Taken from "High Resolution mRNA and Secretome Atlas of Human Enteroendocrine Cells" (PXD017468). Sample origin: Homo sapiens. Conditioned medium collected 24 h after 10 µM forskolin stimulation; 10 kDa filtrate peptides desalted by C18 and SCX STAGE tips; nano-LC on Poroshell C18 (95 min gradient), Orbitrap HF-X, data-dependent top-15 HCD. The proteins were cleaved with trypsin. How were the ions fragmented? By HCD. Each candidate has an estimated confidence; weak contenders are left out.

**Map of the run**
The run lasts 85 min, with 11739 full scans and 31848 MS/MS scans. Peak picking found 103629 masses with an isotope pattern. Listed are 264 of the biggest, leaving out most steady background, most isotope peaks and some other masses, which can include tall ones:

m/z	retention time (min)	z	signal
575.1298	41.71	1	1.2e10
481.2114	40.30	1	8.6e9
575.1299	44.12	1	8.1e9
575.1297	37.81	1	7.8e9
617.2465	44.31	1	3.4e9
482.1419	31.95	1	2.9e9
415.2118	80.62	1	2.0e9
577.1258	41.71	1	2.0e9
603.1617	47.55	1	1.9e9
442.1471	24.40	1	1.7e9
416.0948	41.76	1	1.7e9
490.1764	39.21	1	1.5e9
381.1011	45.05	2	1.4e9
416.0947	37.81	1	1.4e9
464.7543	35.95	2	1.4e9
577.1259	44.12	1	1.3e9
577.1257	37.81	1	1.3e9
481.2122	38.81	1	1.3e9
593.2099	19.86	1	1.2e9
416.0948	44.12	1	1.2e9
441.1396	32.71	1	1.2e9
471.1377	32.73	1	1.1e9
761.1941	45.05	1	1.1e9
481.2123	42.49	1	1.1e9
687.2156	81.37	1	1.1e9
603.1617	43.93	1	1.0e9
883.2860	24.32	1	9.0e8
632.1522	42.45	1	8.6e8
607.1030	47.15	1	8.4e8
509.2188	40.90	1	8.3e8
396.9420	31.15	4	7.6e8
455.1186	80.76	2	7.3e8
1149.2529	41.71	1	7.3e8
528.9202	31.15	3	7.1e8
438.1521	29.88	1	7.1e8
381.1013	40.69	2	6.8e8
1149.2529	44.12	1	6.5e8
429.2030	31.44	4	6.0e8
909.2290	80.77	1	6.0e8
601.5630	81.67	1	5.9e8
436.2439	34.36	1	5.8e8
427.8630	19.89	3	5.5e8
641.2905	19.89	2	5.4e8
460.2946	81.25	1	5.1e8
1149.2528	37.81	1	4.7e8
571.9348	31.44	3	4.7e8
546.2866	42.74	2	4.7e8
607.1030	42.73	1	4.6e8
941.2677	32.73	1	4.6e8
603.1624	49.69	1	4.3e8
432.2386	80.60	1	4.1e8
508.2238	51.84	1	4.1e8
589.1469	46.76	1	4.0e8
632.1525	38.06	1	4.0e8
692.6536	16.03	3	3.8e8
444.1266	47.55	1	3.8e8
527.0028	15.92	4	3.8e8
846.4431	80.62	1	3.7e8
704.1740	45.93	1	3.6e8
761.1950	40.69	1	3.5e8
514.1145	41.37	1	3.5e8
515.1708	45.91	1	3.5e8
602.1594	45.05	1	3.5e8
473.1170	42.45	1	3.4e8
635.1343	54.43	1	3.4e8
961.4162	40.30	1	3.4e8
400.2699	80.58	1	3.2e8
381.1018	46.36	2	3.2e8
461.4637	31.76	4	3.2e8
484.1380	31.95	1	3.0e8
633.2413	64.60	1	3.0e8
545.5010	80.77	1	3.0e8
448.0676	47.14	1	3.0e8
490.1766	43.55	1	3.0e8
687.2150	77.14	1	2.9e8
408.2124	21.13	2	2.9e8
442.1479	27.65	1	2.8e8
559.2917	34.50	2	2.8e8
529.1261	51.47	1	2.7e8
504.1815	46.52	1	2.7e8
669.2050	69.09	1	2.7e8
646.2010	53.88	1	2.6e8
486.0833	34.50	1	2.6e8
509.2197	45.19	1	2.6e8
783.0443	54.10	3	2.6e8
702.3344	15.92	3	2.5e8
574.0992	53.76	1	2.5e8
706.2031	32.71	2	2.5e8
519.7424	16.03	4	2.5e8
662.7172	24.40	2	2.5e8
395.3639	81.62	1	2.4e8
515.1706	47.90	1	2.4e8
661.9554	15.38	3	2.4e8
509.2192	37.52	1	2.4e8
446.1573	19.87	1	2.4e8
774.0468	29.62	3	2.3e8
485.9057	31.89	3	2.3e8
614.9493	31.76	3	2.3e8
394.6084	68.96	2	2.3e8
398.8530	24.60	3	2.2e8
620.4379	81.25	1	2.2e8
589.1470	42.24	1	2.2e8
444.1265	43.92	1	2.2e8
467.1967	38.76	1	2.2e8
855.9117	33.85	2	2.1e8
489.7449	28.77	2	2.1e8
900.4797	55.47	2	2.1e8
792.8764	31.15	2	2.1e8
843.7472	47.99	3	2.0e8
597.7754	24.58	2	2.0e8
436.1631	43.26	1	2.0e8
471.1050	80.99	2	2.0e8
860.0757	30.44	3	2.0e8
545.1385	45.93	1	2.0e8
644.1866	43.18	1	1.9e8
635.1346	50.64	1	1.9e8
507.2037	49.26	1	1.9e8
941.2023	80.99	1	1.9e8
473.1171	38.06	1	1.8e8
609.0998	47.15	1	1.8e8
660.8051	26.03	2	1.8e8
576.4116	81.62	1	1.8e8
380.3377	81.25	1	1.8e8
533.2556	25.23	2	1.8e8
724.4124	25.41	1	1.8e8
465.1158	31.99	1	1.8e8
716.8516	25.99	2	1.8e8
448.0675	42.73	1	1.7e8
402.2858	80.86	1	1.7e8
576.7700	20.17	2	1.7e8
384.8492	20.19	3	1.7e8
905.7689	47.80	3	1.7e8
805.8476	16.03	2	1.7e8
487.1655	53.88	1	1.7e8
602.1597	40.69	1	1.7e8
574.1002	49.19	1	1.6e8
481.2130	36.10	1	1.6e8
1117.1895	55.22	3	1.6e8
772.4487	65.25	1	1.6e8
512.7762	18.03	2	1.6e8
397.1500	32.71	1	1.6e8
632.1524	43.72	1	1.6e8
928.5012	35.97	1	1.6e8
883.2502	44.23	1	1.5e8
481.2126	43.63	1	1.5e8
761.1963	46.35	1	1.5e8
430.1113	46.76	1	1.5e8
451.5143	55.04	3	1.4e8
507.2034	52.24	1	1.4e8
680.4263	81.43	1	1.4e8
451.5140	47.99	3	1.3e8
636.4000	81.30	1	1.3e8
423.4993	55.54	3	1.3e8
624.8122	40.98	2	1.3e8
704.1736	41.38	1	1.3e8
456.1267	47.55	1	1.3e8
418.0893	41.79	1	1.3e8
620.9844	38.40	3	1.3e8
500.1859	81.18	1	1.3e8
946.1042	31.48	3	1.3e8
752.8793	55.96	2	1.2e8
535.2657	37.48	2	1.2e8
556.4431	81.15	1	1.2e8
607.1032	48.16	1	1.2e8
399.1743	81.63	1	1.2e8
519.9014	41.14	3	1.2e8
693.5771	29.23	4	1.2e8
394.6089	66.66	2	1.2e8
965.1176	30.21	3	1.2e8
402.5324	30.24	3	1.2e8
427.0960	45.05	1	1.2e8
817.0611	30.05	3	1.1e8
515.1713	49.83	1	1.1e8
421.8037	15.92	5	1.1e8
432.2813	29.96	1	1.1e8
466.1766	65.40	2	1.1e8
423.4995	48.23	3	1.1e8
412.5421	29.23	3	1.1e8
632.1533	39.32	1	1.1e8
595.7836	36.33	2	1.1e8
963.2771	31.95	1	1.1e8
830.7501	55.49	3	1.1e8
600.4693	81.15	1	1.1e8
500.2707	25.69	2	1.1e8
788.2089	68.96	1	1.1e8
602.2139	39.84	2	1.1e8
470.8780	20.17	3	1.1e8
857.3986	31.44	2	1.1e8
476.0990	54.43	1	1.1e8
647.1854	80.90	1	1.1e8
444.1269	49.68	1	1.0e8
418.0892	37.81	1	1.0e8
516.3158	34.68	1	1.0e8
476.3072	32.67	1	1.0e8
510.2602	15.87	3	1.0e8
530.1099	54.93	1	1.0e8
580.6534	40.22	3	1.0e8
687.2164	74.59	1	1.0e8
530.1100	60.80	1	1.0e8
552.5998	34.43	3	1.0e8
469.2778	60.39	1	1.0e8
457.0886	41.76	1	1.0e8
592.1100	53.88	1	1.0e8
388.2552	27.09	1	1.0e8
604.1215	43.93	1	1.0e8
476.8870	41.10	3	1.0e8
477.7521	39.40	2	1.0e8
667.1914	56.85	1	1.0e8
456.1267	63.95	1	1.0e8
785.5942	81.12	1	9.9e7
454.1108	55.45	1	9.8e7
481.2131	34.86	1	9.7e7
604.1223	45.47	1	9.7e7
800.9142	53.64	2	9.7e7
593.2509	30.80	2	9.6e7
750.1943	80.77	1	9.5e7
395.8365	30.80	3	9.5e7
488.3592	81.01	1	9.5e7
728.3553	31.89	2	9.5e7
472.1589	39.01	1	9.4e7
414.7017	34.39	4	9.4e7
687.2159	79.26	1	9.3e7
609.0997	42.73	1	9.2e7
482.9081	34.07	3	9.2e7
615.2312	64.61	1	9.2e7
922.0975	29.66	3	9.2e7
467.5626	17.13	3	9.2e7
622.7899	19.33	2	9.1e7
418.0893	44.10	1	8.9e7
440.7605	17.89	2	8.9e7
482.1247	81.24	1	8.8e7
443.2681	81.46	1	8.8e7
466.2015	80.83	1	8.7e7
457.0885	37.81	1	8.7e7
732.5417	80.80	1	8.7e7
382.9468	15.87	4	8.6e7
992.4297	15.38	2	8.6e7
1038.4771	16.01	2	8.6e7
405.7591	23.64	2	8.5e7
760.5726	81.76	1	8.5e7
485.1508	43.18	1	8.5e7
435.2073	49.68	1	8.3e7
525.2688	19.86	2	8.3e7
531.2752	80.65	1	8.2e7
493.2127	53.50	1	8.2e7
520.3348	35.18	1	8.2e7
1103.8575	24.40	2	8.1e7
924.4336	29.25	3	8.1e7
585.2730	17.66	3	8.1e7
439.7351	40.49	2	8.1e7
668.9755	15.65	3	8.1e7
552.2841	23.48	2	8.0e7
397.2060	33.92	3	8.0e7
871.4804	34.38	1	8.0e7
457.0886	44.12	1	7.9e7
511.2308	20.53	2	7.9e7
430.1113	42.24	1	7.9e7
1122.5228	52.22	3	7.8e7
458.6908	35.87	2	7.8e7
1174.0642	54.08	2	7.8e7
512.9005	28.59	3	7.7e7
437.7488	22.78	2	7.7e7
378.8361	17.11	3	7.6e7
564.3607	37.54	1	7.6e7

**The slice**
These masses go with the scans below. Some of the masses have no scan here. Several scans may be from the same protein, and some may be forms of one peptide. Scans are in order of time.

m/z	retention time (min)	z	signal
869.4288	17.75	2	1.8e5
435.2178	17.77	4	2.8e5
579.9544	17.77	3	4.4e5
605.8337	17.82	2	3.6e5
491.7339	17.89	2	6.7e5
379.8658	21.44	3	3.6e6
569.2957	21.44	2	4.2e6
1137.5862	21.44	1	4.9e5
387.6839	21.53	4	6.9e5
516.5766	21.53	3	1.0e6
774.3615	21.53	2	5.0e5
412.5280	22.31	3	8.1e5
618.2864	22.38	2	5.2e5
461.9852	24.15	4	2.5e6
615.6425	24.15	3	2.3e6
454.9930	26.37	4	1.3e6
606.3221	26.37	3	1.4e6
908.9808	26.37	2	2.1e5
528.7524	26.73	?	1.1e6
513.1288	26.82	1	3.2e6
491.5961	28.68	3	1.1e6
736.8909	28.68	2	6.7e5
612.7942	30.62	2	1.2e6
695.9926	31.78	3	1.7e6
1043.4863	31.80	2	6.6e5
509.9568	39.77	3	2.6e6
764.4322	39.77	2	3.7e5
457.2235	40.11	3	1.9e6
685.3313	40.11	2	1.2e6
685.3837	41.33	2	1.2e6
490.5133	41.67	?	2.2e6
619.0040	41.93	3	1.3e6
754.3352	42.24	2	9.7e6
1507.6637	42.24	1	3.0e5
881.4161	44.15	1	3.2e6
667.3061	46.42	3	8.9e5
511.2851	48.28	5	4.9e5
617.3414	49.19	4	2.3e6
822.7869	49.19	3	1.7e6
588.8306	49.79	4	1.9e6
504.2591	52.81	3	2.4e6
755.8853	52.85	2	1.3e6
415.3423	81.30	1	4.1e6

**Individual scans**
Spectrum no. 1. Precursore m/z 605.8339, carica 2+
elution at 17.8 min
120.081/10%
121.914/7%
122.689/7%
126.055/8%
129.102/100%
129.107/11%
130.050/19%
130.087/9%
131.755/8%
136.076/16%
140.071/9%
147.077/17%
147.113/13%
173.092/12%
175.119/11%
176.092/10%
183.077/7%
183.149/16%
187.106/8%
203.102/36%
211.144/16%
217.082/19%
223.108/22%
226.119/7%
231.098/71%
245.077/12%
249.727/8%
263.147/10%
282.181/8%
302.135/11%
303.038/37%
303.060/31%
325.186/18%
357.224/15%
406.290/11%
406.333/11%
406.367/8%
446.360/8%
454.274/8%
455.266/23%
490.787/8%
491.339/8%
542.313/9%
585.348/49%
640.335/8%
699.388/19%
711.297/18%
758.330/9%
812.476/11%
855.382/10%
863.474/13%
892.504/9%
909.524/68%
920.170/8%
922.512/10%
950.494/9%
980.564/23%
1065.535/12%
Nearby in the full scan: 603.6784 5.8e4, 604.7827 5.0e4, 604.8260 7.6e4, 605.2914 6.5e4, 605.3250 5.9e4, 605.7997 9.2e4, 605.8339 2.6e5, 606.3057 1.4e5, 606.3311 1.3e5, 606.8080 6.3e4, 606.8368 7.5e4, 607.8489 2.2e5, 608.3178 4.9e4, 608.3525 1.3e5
Leading candidate: TEAPLNPKANR
Confidence: near certain, 99%
Competing matches: none
From: Actin, cytoplasmic 2 (ACTG1, P63261) (or a close relative)
Fragment assignments: 175.119 = y1 | 585.348 = y5 | 699.388 = y6 | 812.476 = y7 | 909.524 = y8 | 455.266 = y8++ | 980.564 = y9 | 490.787 = y9++ | 231.098 = b2 | 302.135 = b3 | 892.504 = y8-NH3 | 203.102 = a2 | 282.181 = int APL | 325.186 = int PLN

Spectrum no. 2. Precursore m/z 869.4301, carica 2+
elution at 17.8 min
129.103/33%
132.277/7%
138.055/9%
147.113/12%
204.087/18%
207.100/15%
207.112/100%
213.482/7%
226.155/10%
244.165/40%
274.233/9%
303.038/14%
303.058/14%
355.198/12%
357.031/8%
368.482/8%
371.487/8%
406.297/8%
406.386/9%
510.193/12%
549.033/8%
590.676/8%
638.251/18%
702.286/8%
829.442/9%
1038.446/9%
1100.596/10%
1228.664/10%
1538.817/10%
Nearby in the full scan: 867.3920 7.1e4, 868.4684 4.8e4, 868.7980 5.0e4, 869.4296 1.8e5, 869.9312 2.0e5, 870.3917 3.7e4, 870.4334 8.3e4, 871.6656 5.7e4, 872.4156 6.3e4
Leading candidate: DQEHQSALEEAKQPK
Confidence: very likely, 90%
Competing matches: none
From: SPARC-related modular calcium-binding protein 2 (SMOC2, Q9H3U7)
Fragment assignments: 147.113 = y1 | 244.165 = y2 | 829.442 = y7 | 1100.596 = y10 | 1228.664 = y11 | 510.193 = b4 | 638.251 = b5 | 1038.446 = b9 | 129.103 = y1-H2O | 226.155 = y2-H2O | 355.198 = y3-NH3

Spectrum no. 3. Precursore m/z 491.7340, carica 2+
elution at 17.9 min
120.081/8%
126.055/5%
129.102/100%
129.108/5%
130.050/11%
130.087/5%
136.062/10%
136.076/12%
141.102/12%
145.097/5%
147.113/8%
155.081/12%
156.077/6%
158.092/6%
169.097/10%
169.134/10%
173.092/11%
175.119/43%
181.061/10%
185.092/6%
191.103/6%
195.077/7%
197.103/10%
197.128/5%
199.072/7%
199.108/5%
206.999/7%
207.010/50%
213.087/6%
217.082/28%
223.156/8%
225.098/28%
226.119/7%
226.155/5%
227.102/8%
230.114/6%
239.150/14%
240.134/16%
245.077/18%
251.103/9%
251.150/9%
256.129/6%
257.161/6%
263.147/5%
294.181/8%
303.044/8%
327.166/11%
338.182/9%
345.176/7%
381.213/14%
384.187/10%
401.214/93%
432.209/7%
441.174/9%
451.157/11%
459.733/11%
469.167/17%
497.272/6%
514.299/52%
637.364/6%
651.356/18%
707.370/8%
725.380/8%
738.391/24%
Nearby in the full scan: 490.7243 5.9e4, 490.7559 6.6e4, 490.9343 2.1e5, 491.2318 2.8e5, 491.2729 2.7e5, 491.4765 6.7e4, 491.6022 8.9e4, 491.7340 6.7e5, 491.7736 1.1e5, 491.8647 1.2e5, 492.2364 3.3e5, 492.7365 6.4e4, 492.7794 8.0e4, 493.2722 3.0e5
Leading candidate: DESHLPER
Confidence: near certain, 99%
Competing matches: none
From: Secretogranin-2 (SCG2, P13521)
Fragment assignments: 175.119 = y1 | 401.214 = y3 | 514.299 = y4 | 651.356 = y5 | 738.391 = y6 | 245.077 = b2 | 469.167 = b4 | 158.092 = y1-NH3 | 384.187 = y3-NH3 | 497.272 = y4-NH3 | 451.157 = b4-H2O | 217.082 = a2 | 441.174 = a4 | 338.182 = int SHL

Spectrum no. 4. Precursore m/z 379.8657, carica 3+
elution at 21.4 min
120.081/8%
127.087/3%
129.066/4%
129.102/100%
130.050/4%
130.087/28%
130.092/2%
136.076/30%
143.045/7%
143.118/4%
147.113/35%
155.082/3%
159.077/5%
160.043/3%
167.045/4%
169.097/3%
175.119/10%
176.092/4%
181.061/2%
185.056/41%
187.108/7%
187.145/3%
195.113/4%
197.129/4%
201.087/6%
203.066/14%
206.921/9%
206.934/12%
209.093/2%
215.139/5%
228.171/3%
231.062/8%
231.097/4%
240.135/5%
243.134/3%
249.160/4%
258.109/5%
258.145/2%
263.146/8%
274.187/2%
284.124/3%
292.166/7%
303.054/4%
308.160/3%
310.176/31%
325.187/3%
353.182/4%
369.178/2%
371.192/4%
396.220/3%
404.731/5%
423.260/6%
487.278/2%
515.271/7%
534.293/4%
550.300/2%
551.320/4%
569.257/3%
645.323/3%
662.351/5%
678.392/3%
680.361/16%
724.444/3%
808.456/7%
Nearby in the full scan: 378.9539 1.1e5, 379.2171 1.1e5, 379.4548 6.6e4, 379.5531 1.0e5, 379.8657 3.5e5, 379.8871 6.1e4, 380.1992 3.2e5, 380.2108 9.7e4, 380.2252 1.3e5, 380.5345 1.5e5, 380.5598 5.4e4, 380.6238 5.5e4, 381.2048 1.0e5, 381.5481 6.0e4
Leading candidate: DDVKEQIYK
Confidence: near certain, 99%
Competing matches: none
From: Small ribosomal subunit protein uS15 (RPS13, P62277)
Fragment assignments: 147.113 = y1 | 310.176 = y2 | 423.260 = y3 | 551.320 = y4 | 680.361 = y5 | 808.456 = y6 | 404.731 = y6++ | 231.062 = b2 | 129.102 = y1-H2O | 130.087 = y1-NH3 | 292.166 = y2-H2O | 534.293 = y4-NH3 | 662.351 = y5-H2O | 396.220 = y6-NH3++ | 569.257 = b5-H2O | 203.066 = a2 | 353.182 = int EQI-H2O | 371.192 = int EQI | 136.076 = immonium Y

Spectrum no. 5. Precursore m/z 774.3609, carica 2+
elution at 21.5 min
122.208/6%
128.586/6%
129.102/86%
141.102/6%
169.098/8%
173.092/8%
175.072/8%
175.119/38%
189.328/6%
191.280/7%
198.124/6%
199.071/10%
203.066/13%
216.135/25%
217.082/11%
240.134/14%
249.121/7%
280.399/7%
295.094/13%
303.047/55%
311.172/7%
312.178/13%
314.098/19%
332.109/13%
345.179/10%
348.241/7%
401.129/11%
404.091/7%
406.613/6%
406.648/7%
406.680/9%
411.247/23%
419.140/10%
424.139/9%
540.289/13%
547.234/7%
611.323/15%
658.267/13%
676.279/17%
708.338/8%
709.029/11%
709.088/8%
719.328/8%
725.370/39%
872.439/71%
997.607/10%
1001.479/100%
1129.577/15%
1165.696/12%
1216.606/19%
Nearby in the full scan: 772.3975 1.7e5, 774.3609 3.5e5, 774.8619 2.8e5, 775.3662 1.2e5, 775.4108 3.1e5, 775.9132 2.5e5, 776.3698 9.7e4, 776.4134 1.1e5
Leading candidate: DSESKEFNAEVHR
Confidence: near certain, 99%
Competing matches: none
From: Large ribosomal subunit protein uL18 (RPL5, P46777)
Fragment assignments: 175.119 = y1 | 312.178 = y2 | 411.247 = y3 | 540.289 = y4 | 611.323 = y5 | 725.370 = y6 | 872.439 = y7 | 1001.479 = y8 | 1129.577 = y9 | 1216.606 = y10 | 203.066 = b2 | 332.109 = b3 | 419.140 = b4 | 547.234 = b5 | 676.279 = b6 | 708.338 = y6-NH3 | 314.098 = b3-H2O | 401.129 = b4-H2O | 658.267 = b6-H2O | 175.072 = a2 | 198.124 = int SK-H2O | 199.071 = int SE-H2O | 216.135 = int SK | 217.082 = int SE | 345.179 = int ESK

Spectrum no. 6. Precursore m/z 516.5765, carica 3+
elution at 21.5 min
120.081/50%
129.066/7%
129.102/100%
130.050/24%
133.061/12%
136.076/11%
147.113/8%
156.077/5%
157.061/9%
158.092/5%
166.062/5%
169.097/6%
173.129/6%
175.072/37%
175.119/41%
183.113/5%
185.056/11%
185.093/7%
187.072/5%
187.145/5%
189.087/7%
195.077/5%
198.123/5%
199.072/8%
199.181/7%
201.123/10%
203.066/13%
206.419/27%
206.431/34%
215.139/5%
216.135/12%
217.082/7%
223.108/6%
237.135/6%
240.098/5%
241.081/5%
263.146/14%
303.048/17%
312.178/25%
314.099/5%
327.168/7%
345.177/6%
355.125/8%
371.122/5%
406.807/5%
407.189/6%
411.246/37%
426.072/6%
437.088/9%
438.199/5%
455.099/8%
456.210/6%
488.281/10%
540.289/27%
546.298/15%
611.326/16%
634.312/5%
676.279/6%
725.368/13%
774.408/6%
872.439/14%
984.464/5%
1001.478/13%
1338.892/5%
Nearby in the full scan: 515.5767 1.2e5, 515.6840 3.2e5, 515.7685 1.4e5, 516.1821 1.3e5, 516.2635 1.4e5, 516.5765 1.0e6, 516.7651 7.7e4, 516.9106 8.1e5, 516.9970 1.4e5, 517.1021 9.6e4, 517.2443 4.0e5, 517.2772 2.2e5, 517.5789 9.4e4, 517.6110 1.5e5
Same neutral mass as scan 5, in a different charge state and at about the same time. The peaks in common include that scan's y1, y2, y3, y4, y5, y6, y7 and y8.
Leading candidate: DSESKEFNAEVHR
Confidence: near certain, 99%
Competing matches: none
From: Large ribosomal subunit protein uL18 (RPL5, P46777)
Fragment assignments: 175.119 = y1 | 312.178 = y2 | 411.246 = y3 | 540.289 = y4 | 611.326 = y5 | 725.368 = y6 | 872.439 = y7 | 1001.478 = y8 | 203.066 = b2 | 676.279 = b6 | 158.092 = y1-NH3 | 185.056 = b2-H2O | 314.099 = b3-H2O | 175.072 = a2 | 327.168 = int ESK-H2O | 345.177 = int ESK | 120.081 = immonium F

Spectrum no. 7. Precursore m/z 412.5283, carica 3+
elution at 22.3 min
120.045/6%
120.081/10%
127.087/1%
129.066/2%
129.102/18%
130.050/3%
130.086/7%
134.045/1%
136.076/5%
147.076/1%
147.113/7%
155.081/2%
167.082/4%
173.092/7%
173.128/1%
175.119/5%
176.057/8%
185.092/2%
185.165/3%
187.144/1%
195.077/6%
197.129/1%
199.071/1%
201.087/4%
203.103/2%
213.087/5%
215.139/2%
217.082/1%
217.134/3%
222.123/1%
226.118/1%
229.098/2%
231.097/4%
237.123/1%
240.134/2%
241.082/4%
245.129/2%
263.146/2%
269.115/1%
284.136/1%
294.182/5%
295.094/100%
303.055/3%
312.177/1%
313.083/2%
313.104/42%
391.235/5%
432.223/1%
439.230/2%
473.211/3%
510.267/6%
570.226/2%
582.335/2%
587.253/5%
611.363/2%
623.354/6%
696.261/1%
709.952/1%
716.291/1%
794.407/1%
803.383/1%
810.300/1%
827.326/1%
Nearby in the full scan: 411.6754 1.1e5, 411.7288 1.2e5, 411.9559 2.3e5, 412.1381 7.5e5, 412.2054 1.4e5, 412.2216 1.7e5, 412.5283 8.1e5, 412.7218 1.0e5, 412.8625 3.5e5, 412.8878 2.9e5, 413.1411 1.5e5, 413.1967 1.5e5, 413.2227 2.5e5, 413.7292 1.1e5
Leading candidate: EENSRDNPFK
Confidence: very likely, 85%
Competing matches: none
From: Secretogranin-2 (SCG2, P13521)
Fragment assignments: 147.113 = y1 | 294.182 = y2 | 391.235 = y3 | 432.223 = y7++ | 129.102 = y1-H2O | 130.086 = y1-NH3 | 241.082 = b2-H2O | 827.326 = b7-H2O | 231.097 = a2 | 120.081 = immonium F

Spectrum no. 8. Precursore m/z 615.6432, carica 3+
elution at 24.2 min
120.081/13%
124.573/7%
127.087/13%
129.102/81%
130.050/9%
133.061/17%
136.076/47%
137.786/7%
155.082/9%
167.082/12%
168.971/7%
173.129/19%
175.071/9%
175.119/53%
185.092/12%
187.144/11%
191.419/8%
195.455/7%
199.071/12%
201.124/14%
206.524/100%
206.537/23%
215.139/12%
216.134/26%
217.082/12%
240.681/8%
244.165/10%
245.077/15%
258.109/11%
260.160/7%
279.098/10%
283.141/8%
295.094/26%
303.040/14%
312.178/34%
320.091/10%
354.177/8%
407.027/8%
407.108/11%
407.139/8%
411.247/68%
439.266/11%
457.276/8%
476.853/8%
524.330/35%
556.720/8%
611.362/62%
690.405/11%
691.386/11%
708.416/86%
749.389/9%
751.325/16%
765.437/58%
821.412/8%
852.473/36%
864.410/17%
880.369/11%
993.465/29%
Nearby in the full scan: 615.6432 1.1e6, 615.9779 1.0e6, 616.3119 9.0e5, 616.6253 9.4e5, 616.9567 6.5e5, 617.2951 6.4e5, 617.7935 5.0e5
Leading candidate: ISKQEYDESGPSIVHR
Confidence: near certain, 99%
Competing matches: none
From: Actin, cytoplasmic 2 (ACTG1, P63261) (or a close relative)
Fragment assignments: 175.119 = y1 | 312.178 = y2 | 411.247 = y3 | 524.330 = y4 | 611.362 = y5 | 708.416 = y6 | 765.437 = y7 | 852.473 = y8 | 201.124 = b2 | 457.276 = b4 | 749.389 = b6 | 864.410 = b7 | 690.405 = y6-H2O | 691.386 = y6-NH3 | 439.266 = b4-H2O | 173.129 = a2 | 127.087 = int GP-CO | 155.082 = int GP | 167.082 = int PS-H2O | 185.092 = int PS | 199.071 = int ES-H2O | 216.134 = int SK | 217.082 = int ES | 245.077 = int DE | 258.109 = int QE | 279.098 = int YD | 136.076 = immonium Y

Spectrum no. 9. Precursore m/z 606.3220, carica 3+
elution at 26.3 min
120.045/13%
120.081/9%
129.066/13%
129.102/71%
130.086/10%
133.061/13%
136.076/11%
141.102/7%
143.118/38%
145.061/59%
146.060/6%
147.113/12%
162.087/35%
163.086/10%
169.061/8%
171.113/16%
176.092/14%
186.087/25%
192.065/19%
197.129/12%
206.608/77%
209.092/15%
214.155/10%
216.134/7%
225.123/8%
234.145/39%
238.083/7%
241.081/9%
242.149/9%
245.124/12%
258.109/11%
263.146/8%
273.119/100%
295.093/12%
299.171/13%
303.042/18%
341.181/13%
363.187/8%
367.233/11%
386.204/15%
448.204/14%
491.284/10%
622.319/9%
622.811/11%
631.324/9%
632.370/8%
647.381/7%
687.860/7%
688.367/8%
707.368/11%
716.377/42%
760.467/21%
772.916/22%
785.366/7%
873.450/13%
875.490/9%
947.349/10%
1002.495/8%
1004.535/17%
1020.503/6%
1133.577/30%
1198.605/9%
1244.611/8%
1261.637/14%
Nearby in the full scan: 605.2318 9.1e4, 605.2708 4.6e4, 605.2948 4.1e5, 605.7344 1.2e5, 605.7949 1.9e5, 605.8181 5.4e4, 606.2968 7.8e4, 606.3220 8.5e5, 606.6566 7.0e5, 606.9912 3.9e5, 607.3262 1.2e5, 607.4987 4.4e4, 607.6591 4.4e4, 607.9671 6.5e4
Leading candidate: SGQLGIQEEDLRKESK
Confidence: near certain, 99%
Competing matches: none
From: Secretogranin-2 (SCG2, P13521)
Fragment assignments: 147.113 = y1 | 234.145 = y2 | 363.187 = y3 | 491.284 = y4 | 647.381 = y5 | 760.467 = y6 | 875.490 = y7 | 1004.535 = y8 | 1133.577 = y9 | 1261.637 = y10 | 631.324 = y10++ | 687.860 = y11++ | 716.377 = y12++ | 772.916 = y13++ | 145.061 = b2 | 273.119 = b3 | 386.204 = b4 | 129.102 = y1-H2O | 130.086 = y1-NH3 | 216.134 = y2-H2O | 1244.611 = y10-NH3 | 622.319 = y10-H2O++ | 622.811 = y10-NH3++ | 707.368 = y12-H2O++ | 245.124 = a3 | 143.118 = int LG-CO | 171.113 = int LG | 186.087 = int GQ | 214.155 = int QL-CO | 242.149 = int QL | 258.109 = int QE | 299.171 = int GQL | 688.367 = y11++ isotope

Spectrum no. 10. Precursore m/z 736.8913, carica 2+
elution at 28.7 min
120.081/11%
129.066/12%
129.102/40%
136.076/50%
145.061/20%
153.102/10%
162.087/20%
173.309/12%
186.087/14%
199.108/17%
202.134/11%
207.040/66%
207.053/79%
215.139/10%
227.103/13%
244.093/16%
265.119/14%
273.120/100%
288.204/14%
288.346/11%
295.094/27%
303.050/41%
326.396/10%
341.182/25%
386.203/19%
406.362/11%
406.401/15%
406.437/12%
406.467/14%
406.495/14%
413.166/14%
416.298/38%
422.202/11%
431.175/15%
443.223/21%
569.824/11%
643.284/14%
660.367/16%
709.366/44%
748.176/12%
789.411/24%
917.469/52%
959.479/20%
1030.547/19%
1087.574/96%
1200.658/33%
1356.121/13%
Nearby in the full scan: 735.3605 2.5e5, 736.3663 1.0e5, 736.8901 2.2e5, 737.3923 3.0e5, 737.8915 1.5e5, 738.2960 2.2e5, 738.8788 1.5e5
Against scan 9, the neutral mass is about 344.18 Da lighter. The peaks in common include scan 9's b2, b3 and b4. Shifted by that mass: scan 9's y6 to 416.298 (y3 here), y8 to 660.367 (y5 here), y9 to 789.411 (y6 here), y10 to 917.469 (y7 here).
Leading candidate: SGQLGIQEEDLRK
Confidence: near certain, 99%
Competing matches: none
From: Secretogranin-2 (SCG2, P13521)
Fragment assignments: 416.298 = y3 | 660.367 = y5 | 789.411 = y6 | 917.469 = y7 | 1030.547 = y8 | 1087.574 = y9 | 1200.658 = y10 | 145.061 = b2 | 273.120 = b3 | 386.203 = b4 | 443.223 = b5 | 129.102 = y1-H2O

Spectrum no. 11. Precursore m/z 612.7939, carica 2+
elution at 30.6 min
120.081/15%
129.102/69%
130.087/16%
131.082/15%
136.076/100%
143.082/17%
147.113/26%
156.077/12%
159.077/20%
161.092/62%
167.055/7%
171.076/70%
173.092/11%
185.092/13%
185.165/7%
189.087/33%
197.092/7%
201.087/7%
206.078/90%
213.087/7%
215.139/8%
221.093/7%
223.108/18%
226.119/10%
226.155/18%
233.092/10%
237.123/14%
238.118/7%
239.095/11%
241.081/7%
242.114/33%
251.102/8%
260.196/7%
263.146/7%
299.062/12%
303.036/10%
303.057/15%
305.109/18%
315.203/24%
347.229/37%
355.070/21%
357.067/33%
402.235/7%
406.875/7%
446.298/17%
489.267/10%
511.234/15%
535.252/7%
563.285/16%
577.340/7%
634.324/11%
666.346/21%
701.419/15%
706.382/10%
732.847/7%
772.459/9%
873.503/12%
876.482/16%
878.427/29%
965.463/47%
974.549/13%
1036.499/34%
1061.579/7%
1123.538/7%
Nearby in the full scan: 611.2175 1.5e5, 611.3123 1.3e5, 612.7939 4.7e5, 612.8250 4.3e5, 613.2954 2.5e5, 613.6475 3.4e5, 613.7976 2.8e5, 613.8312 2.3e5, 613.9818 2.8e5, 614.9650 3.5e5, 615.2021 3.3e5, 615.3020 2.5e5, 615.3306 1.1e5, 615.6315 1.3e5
Leading candidate: TSASGDEMVSLK
Confidence: near certain, 99%
Competing matches: none
From: Heat shock protein HSP 90-alpha (HSP90AA1, P07900)
Fragment assignments: 147.113 = y1 | 260.196 = y2 | 347.229 = y3 | 446.298 = y4 | 577.340 = y5 | 706.382 = y6 | 878.427 = y8 | 965.463 = y9 | 1036.499 = y10 | 1123.538 = y11 | 189.087 = b2 | 129.102 = y1-H2O | 130.087 = y1-NH3 | 171.076 = b2-H2O | 242.114 = b3-H2O | 161.092 = a2

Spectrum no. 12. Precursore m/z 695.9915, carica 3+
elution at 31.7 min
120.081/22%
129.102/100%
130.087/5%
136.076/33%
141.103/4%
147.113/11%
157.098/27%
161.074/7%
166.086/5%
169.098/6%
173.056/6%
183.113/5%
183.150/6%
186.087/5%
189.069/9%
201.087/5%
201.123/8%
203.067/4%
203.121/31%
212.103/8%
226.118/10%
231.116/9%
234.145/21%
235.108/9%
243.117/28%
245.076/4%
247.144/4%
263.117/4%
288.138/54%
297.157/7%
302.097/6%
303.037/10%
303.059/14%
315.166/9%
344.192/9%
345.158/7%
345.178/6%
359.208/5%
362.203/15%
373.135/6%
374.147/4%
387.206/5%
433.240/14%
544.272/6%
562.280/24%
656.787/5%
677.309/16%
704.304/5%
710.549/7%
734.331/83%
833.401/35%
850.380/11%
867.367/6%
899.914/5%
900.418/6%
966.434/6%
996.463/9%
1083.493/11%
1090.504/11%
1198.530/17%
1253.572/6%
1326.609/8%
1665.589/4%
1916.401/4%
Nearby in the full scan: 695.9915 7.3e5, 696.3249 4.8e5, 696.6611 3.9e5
Leading candidate: GVMVGMGQKDSYVGDEAQSK
Confidence: near certain, 99%
Competing matches: none
From: Actin, cytoplasmic 2 (ACTG1, P63261) (or a close relative)
Fragment assignments: 147.113 = y1 | 234.145 = y2 | 362.203 = y3 | 433.240 = y4 | 562.280 = y5 | 677.309 = y6 | 734.331 = y7 | 833.401 = y8 | 996.463 = y9 | 1083.493 = y10 | 1198.530 = y11 | 1326.609 = y12 | 850.380 = y16++ | 899.914 = y17++ | 157.098 = b2 | 288.138 = b3 | 387.206 = b4 | 1090.504 = b11 | 1253.572 = b12 | 130.087 = y1-NH3 | 344.192 = y3-H2O | 345.178 = y3-NH3 | 544.272 = y5-H2O | 129.102 = a2 | 359.208 = a4 | 161.074 = int GM-CO | 173.056 = int GD | 186.087 = int GQ | 189.069 = int GM | 201.087 = int EA | 203.067 = int DS | 203.121 = int VM-CO | 231.116 = int VM | 245.076 = int DE | 302.097 = int GDE | 345.158 = int VGMG | 373.135 = int GDEA | 374.147 = int GMGQ | 136.076 = immonium Y | 900.418 = y17++ isotope

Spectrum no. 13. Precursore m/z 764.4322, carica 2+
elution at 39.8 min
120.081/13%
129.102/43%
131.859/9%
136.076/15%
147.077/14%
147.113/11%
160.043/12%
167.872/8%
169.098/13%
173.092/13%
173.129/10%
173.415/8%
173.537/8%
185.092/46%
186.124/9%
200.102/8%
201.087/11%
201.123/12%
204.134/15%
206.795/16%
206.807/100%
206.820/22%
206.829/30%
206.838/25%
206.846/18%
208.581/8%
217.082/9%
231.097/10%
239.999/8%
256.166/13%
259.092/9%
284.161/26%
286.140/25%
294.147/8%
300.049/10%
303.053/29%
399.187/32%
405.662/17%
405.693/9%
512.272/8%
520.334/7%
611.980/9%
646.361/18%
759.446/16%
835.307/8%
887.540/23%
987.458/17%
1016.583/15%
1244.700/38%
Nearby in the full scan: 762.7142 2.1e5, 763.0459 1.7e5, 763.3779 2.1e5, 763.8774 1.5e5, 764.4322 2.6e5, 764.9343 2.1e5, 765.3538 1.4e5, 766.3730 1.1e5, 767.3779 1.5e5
Leading candidate: (+42.01)-AAVDLEKLRASGAGK
Confidence: near certain, 99%
Competing matches: none
From: ATP-dependent 6-phosphofructokinase, liver type (PFKL, P17858)
Fragment assignments: 147.113 = y1 | 204.134 = y2 | 646.361 = y7 | 759.446 = y8 | 887.540 = y9 | 1016.583 = y10 | 1244.700 = y12 | 185.092 = b2 | 284.161 = b3 | 399.187 = b4 | 512.272 = b5 | 129.102 = y1-H2O | 186.124 = y2-H2O | 256.166 = a3 | 286.140 = int AVD

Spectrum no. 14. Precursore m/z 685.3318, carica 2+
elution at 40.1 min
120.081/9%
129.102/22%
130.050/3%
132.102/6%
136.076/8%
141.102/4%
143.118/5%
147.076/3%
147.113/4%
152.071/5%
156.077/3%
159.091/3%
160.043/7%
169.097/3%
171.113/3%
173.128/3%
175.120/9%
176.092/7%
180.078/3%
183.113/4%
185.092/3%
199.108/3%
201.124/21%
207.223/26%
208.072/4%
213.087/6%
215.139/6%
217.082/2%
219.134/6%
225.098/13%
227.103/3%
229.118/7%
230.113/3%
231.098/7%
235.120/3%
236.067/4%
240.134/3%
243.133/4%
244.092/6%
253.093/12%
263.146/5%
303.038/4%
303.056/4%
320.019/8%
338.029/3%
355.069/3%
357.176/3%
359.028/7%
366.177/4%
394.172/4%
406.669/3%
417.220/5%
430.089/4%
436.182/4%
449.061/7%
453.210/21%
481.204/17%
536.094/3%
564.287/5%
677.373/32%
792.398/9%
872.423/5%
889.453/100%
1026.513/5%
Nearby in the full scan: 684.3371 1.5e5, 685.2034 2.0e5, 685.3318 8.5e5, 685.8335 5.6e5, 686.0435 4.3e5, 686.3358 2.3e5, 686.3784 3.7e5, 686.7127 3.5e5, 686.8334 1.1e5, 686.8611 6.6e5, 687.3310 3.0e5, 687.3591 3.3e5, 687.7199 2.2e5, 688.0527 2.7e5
Leading candidate: DLDHPDLFQNR
Confidence: near certain, 99%
Competing matches: none
From: Secretogranin-2 (SCG2, P13521)
Fragment assignments: 175.120 = y1 | 417.220 = y3 | 564.287 = y4 | 677.373 = y5 | 792.398 = y6 | 889.453 = y7 | 1026.513 = y8 | 229.118 = b2 | 481.204 = b4 | 872.423 = y7-NH3 | 201.124 = a2 | 453.210 = a4 | 185.092 = int PD-CO | 213.087 = int PD | 225.098 = int DH-CO | 235.120 = int HP | 253.093 = int DH | 366.177 = int LDH | 120.081 = immonium F

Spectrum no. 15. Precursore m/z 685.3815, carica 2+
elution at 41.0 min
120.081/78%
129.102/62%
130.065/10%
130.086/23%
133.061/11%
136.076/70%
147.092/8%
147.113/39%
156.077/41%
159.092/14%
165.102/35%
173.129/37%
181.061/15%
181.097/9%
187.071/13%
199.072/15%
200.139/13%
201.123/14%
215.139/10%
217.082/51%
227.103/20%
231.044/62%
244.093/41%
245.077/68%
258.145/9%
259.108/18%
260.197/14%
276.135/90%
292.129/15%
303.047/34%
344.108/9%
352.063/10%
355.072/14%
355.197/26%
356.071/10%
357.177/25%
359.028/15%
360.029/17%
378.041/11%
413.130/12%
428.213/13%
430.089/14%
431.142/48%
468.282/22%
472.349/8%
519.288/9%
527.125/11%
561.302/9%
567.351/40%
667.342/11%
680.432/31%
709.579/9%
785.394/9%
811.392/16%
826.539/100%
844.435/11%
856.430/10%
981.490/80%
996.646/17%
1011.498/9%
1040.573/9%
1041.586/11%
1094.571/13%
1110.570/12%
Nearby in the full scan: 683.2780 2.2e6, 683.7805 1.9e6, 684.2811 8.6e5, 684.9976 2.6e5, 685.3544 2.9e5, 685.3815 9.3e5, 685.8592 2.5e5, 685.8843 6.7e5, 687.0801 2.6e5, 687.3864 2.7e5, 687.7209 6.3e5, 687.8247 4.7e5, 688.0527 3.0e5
Leading candidate: DEEGLPEKLVIK
Confidence: near certain, 99%
Competing matches: none
From: Non-POU domain-containing octamer-binding protein (NONO, Q15233)
Fragment assignments: 147.113 = y1 | 260.197 = y2 | 472.349 = y4 | 826.539 = y7 | 996.646 = y9 | 245.077 = b2 | 431.142 = b4 | 1011.498 = b9 | 1110.570 = b10 | 129.102 = y1-H2O | 130.086 = y1-NH3 | 413.130 = b4-H2O | 217.082 = a2 | 355.197 = int PEK | 468.282 = int LPEK | 567.351 = int PEKLV | 680.432 = int PEKLVI

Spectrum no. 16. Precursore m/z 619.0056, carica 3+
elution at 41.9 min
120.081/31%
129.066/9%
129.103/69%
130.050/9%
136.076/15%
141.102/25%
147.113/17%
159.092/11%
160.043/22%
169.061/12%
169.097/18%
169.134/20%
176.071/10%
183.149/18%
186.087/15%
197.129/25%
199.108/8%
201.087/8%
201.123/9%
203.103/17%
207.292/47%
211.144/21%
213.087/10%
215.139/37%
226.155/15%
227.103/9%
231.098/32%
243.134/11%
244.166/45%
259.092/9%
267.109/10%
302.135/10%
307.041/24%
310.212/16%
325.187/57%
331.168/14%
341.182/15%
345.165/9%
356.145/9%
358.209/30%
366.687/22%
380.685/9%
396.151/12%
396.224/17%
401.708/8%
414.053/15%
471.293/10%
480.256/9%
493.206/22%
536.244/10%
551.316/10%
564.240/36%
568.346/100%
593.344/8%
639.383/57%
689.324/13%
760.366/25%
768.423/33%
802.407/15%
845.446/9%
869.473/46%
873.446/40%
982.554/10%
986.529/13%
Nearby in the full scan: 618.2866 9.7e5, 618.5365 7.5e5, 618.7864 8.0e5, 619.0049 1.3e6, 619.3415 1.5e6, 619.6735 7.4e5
Leading candidate: APEEHPVLLTEAPLNPK
Confidence: near certain, 99%
Competing matches: none
From: Actin, cytoplasmic 2 (ACTG1, P63261) (or a close relative)
Fragment assignments: 147.113 = y1 | 244.166 = y2 | 358.209 = y3 | 471.293 = y4 | 568.346 = y5 | 639.383 = y6 | 768.423 = y7 | 869.473 = y8 | 982.554 = y9 | 169.097 = b2 | 564.240 = b5 | 760.366 = b7 | 380.685 = b7++ | 873.446 = b8 | 986.529 = b9 | 129.103 = y1-H2O | 226.155 = y2-H2O | 341.182 = y3-NH3 | 551.316 = y5-NH3 | 141.102 = a2 | 536.244 = a5 | 302.135 = int TEA | 310.212 = int PVL | 325.187 = int PLN | 356.145 = int PEE | 396.151 = int EEH | 396.224 = int APLN | 493.206 = int PEEH | 689.324 = int PEEHPV

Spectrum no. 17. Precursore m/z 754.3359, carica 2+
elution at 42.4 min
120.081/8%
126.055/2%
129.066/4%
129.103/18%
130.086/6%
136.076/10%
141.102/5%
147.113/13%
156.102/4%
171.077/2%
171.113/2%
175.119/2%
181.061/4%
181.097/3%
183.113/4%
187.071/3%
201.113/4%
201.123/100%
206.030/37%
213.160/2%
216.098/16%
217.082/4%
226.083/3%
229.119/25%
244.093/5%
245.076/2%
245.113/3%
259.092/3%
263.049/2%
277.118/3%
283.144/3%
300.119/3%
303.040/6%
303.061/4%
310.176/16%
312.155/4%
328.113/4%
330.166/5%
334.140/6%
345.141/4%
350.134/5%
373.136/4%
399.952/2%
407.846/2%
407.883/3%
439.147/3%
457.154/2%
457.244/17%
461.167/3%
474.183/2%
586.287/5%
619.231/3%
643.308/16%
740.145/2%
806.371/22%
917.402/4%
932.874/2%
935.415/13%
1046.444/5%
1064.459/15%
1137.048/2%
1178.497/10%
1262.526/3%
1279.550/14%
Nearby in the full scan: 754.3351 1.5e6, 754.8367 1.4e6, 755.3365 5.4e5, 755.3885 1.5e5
Leading candidate: DITNEEYGEFYK
Confidence: near certain, 99%
Competing matches: none
From: Heat shock protein HSP 90-alpha (HSP90AA1, P07900)
Fragment assignments: 147.113 = y1 | 310.176 = y2 | 457.244 = y3 | 586.287 = y4 | 643.308 = y5 | 806.371 = y6 | 935.415 = y7 | 1064.459 = y8 | 1178.497 = y9 | 1279.550 = y10 | 229.119 = b2 | 330.166 = b3 | 129.103 = y1-H2O | 130.086 = y1-NH3 | 917.402 = y7-H2O | 1046.444 = y8-H2O | 1262.526 = y10-NH3 | 312.155 = b3-H2O | 201.123 = a2 | 187.071 = int GE | 216.098 = int TN | 226.083 = int NE-H2O | 244.093 = int NE | 259.092 = int EE | 277.118 = int EF | 334.140 = int GEF | 345.141 = int TNE | 350.134 = int EYG | 373.136 = int NEE | 474.183 = int TNEE | 120.081 = immonium F | 136.076 = immonium Y

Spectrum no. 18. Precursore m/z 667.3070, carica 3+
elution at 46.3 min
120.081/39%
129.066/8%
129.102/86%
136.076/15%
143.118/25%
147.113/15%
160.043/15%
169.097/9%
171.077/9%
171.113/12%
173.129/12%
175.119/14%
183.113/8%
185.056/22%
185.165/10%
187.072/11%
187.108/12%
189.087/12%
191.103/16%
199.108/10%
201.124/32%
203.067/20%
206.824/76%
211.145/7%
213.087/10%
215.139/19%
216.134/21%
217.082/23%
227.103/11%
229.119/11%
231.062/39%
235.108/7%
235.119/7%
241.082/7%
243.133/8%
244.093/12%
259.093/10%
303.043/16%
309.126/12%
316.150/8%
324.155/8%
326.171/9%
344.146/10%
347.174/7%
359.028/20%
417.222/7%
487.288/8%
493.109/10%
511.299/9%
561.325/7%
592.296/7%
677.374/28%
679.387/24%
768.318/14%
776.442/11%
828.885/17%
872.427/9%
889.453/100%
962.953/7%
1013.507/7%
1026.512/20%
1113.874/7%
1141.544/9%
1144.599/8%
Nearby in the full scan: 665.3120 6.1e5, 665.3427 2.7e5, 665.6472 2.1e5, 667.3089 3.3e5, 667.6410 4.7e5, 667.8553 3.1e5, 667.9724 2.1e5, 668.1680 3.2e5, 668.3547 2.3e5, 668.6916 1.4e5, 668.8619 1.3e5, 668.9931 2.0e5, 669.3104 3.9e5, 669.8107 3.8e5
Relative to scan 14, this peptide measures about 630.25 Da heavier. Recurring here: that scan's y1, y3, y5, y7 and y8.
Leading candidate: DDISEADLDHPDLFQNR
Confidence: near certain, 99%
Competing matches: none
From: Secretogranin-2 (SCG2, P13521)
Fragment assignments: 175.119 = y1 | 417.222 = y3 | 677.374 = y5 | 889.453 = y7 | 1026.512 = y8 | 1141.544 = y9 | 828.885 = y14++ | 231.062 = b2 | 344.146 = b3 | 872.427 = y7-NH3 | 203.067 = a2 | 316.150 = a3 | 326.171 = int PDL | 120.081 = immonium F

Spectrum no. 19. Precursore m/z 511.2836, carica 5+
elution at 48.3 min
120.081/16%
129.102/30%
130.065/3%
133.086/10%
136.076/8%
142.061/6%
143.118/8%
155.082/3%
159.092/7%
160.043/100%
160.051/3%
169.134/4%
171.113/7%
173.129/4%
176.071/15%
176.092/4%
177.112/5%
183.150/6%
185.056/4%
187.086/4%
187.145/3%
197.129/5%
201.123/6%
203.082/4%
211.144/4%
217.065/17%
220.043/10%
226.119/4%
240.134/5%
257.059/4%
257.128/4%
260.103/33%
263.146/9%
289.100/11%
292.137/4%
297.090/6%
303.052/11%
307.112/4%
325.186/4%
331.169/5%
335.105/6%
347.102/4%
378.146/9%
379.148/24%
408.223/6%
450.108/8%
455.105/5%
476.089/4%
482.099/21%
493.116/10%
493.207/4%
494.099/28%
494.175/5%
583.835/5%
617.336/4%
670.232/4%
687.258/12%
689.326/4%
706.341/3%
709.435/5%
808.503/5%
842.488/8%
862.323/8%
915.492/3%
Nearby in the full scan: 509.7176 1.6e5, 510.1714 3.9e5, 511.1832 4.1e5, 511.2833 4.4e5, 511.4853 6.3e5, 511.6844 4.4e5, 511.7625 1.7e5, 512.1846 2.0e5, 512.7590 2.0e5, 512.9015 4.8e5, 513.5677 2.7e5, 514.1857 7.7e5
Leading candidate: VAPEEHPVLLTEAPLNPKANREK
Confidence: toss-up, 60%
Competing matches: none
From: Actin, cytoplasmic 2 (ACTG1, P63261) (or a close relative), if the peptide is right
Fragment assignments: 617.336 = y5 | 842.488 = y7 | 583.835 = y10++ | 171.113 = b2 | 129.102 = y1-H2O | 143.118 = a2

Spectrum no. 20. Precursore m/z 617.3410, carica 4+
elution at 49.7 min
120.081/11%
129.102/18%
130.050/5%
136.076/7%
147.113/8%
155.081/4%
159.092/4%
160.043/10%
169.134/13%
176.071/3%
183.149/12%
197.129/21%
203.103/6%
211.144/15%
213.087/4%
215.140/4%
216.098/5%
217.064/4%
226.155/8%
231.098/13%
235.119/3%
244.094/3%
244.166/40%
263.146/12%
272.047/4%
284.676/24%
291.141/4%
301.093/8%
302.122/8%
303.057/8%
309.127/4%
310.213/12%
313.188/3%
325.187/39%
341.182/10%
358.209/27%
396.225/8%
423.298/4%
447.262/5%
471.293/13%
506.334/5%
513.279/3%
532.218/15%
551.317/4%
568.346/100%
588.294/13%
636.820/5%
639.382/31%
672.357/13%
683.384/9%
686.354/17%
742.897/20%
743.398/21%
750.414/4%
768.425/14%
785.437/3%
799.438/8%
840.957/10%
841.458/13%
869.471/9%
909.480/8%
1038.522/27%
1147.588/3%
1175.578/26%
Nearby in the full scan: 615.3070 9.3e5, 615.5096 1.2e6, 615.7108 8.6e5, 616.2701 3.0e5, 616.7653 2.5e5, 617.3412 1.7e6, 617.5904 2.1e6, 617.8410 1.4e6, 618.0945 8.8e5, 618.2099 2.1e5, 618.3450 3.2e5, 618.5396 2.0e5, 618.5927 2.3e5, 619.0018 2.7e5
Compared with scan 16, the neutral mass is about 611.34 Da heavier. Shared peaks include scan 16's y1, y2, y3, y4, y5, y6, y7 and y8. Shifted by that mass, divided by the ion's charge: that scan's b5 to 1175.578 (b10 here), b7++ to 686.354 (b12++ here).
Leading candidate: NELRVAPEEHPVLLTEAPLNPK
Confidence: near certain, 99%
Competing matches: none
From: Actin, cytoplasmic 2 (ACTG1, P63261) (or a close relative)
Fragment assignments: 147.113 = y1 | 244.166 = y2 | 358.209 = y3 | 471.293 = y4 | 568.346 = y5 | 284.676 = y5++ | 639.382 = y6 | 768.425 = y7 | 869.471 = y8 | 244.094 = b2 | 513.279 = b4 | 683.384 = b6 | 909.480 = b8 | 1038.522 = b9 | 1175.578 = b10 | 588.294 = b10++ | 636.820 = b11++ | 686.354 = b12++ | 742.897 = b13++ | 799.438 = b14++ | 129.102 = y1-H2O | 226.155 = y2-H2O | 341.182 = y3-NH3 | 551.317 = y5-NH3 | 750.414 = y7-H2O | 840.957 = b15-H2O++ | 216.098 = a2 | 1147.588 = a10 | 169.134 = int PV-CO | 183.149 = int PL-CO | 197.129 = int PV | 203.103 = int TE-CO | 211.144 = int PL | 213.087 = int TE-H2O | 215.140 = int LT | 231.098 = int TE | 235.119 = int HP | 310.213 = int PVL | 325.187 = int PLN | 396.225 = int APLN | 423.298 = int PVLL | 743.398 = b13++ isotope | 841.458 = b15-H2O++ isotope

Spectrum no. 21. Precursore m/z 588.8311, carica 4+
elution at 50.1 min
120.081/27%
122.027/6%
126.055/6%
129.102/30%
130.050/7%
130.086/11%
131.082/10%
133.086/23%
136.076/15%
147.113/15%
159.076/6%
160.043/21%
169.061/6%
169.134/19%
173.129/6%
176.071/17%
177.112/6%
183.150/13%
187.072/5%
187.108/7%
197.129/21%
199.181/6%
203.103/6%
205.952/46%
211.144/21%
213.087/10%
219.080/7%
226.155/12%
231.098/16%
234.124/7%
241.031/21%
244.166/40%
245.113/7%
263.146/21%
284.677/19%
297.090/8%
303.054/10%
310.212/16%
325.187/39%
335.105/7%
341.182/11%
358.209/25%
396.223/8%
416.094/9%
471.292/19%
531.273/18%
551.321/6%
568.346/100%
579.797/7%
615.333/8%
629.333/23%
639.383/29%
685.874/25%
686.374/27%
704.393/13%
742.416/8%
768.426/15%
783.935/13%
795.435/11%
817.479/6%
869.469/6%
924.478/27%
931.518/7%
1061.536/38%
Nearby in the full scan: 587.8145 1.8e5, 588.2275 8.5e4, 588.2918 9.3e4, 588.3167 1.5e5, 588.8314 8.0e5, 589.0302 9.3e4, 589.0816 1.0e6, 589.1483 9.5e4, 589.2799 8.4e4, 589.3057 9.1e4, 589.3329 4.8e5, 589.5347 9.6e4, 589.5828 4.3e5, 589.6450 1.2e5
Against scan 20, this peptide measures about 114.04 Da lighter. Recurring here: scan 20's y2, y3, y4, y5, y5++, y6, y7 and y8. Shifted by that mass, divided by the ion's charge: that scan's b8 to 795.435 (b7 here), b9 to 924.478 (b8 here), b10 to 1061.536 (b9 here), b10++ to 531.273 (b9++ here), b11++ to 579.797 (b10++ here).
Leading candidate: ELRVAPEEHPVLLTEAPLNPK
Confidence: near certain, 99%
Competing matches: none
From: Actin, cytoplasmic 2 (ACTG1, P63261) (or a close relative)
Fragment assignments: 147.113 = y1 | 244.166 = y2 | 358.209 = y3 | 471.292 = y4 | 568.346 = y5 | 284.677 = y5++ | 639.383 = y6 | 768.426 = y7 | 869.469 = y8 | 795.435 = b7 | 924.478 = b8 | 1061.536 = b9 | 531.273 = b9++ | 579.797 = b10++ | 629.333 = b11++ | 685.874 = b12++ | 742.416 = b13++ | 129.102 = y1-H2O | 130.086 = y1-NH3 | 226.155 = y2-H2O | 341.182 = y3-NH3 | 325.187 = b6-NH3++ | 783.935 = b14-H2O++ | 169.134 = int PV-CO | 183.150 = int PL-CO | 197.129 = int PV | 203.103 = int TE-CO | 211.144 = int PL | 213.087 = int TE-H2O | 231.098 = int TE | 310.212 = int PVL | 396.223 = int APLN | 686.374 = b12++ isotope

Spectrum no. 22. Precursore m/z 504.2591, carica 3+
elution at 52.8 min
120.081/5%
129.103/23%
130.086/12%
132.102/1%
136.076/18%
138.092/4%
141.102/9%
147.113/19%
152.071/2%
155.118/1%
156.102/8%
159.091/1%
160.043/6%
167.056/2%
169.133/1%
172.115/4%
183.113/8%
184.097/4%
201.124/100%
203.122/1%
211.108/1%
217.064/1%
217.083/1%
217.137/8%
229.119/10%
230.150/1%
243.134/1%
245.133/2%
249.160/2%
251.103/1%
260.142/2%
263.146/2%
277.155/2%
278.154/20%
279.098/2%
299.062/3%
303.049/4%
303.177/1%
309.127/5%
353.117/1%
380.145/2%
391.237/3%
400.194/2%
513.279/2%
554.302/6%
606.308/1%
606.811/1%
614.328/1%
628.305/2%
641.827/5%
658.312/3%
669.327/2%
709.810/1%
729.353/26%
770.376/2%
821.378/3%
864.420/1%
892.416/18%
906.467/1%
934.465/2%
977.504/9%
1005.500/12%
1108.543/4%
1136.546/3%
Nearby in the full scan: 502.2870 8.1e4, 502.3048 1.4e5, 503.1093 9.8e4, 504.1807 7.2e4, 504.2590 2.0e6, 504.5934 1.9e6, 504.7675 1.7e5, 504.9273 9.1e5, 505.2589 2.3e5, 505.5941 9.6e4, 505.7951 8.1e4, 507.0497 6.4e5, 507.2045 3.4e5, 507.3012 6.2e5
Leading candidate: DLAGRDLTDYLMK
Confidence: near certain, 99%
Competing matches: none
From: Actin, cytoplasmic 2 (ACTG1, P63261) (or a close relative)
Fragment assignments: 147.113 = y1 | 278.154 = y2 | 391.237 = y3 | 554.302 = y4 | 669.327 = y5 | 770.376 = y6 | 606.308 = y10++ | 641.827 = y11++ | 229.119 = b2 | 513.279 = b5 | 628.305 = b6 | 129.103 = y1-H2O | 130.086 = y1-NH3 | 260.142 = y2-H2O | 211.108 = b2-H2O | 201.124 = a2 | 217.083 = int TD | 217.137 = int LM-CO | 245.133 = int LM | 249.160 = int YL-CO | 251.103 = int DY-CO | 277.155 = int YL | 279.098 = int DY | 380.145 = int TDY | 400.194 = int AGRD | 136.076 = immonium Y | 606.811 = y10++ isotope

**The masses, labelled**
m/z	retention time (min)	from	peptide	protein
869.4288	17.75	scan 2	DQEHQSALEEAKQPK	SMOC2
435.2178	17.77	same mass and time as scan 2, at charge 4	DQEHQSALEEAKQPK	SMOC2
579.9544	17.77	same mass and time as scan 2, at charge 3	DQEHQSALEEAKQPK	SMOC2
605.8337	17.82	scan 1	TEAPLNPKANR	ACTG1 (or a close relative)
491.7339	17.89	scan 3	DESHLPER	SCG2
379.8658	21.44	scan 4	DDVKEQIYK	RPS13
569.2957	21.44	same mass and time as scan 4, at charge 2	DDVKEQIYK	RPS13
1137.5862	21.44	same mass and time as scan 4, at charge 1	DDVKEQIYK	RPS13
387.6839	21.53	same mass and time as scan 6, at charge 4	DSESKEFNAEVHR	RPL5
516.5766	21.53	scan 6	DSESKEFNAEVHR	RPL5
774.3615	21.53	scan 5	DSESKEFNAEVHR	RPL5
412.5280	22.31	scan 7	EENSRDNPFK	SCG2
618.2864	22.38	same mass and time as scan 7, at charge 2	EENSRDNPFK	SCG2
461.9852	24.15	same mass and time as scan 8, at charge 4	ISKQEYDESGPSIVHR	ACTG1 (or a close relative)
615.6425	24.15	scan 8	ISKQEYDESGPSIVHR	ACTG1 (or a close relative)
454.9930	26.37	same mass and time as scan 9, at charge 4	SGQLGIQEEDLRKESK	SCG2
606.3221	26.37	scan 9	SGQLGIQEEDLRKESK	SCG2
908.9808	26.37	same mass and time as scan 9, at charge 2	SGQLGIQEEDLRKESK	SCG2
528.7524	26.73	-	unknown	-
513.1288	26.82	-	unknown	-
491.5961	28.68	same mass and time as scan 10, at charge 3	SGQLGIQEEDLRK	SCG2
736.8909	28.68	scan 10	SGQLGIQEEDLRK	SCG2
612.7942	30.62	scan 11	TSASGDEMVSLK	HSP90AA1
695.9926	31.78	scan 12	GVMVGMGQKDSYVGDEAQSK	ACTG1 (or a close relative)
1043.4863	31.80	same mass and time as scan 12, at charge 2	GVMVGMGQKDSYVGDEAQSK	ACTG1 (or a close relative)
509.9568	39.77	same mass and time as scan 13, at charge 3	(+42.01)-AAVDLEKLRASGAGK	PFKL
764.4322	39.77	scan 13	(+42.01)-AAVDLEKLRASGAGK	PFKL
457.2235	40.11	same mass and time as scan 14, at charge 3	DLDHPDLFQNR	SCG2
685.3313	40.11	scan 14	DLDHPDLFQNR	SCG2
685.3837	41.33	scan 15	DEEGLPEKLVIK	NONO
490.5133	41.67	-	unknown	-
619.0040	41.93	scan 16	APEEHPVLLTEAPLNPK	ACTG1 (or a close relative)
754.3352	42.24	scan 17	DITNEEYGEFYK	HSP90AA1
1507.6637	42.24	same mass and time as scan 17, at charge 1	DITNEEYGEFYK	HSP90AA1
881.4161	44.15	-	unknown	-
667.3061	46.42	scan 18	DDISEADLDHPDLFQNR	SCG2
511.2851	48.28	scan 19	VAPEEHPVLLTEAPLNPKANREK (uncertain)	ACTG1 (or a close relative), if the peptide is right
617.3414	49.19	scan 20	NELRVAPEEHPVLLTEAPLNPK	ACTG1 (or a close relative)
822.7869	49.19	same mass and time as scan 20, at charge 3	NELRVAPEEHPVLLTEAPLNPK	ACTG1 (or a close relative)
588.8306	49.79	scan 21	ELRVAPEEHPVLLTEAPLNPK	ACTG1 (or a close relative)
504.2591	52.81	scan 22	DLAGRDLTDYLMK	ACTG1 (or a close relative)
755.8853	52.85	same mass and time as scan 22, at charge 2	DLAGRDLTDYLMK	ACTG1 (or a close relative)
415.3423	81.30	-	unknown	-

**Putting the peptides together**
- Scans 1, 8, 12, 16, 20, 21 and 22: 7 peptides of Actin, cytoplasmic 2 (ACTG1, P63261). These scans cover residues 42-61, 92-116, 179-191 and 357-372 of its 375 residues. Each could also come from a close relative. Scan 19 may belong here too.
- Scans 3, 7, 9, 10, 14 and 18: 6 peptides of Secretogranin-2 (SCG2, P13521). These scans cover residues 95-102, 171-180, 285-300 and 392-408 of its 617 residues.
- Scans 11 and 17: 2 peptides of Heat shock protein HSP 90-alpha (HSP90AA1, P07900). These scans cover residues 303-314 and 467-478 of its 732 residues.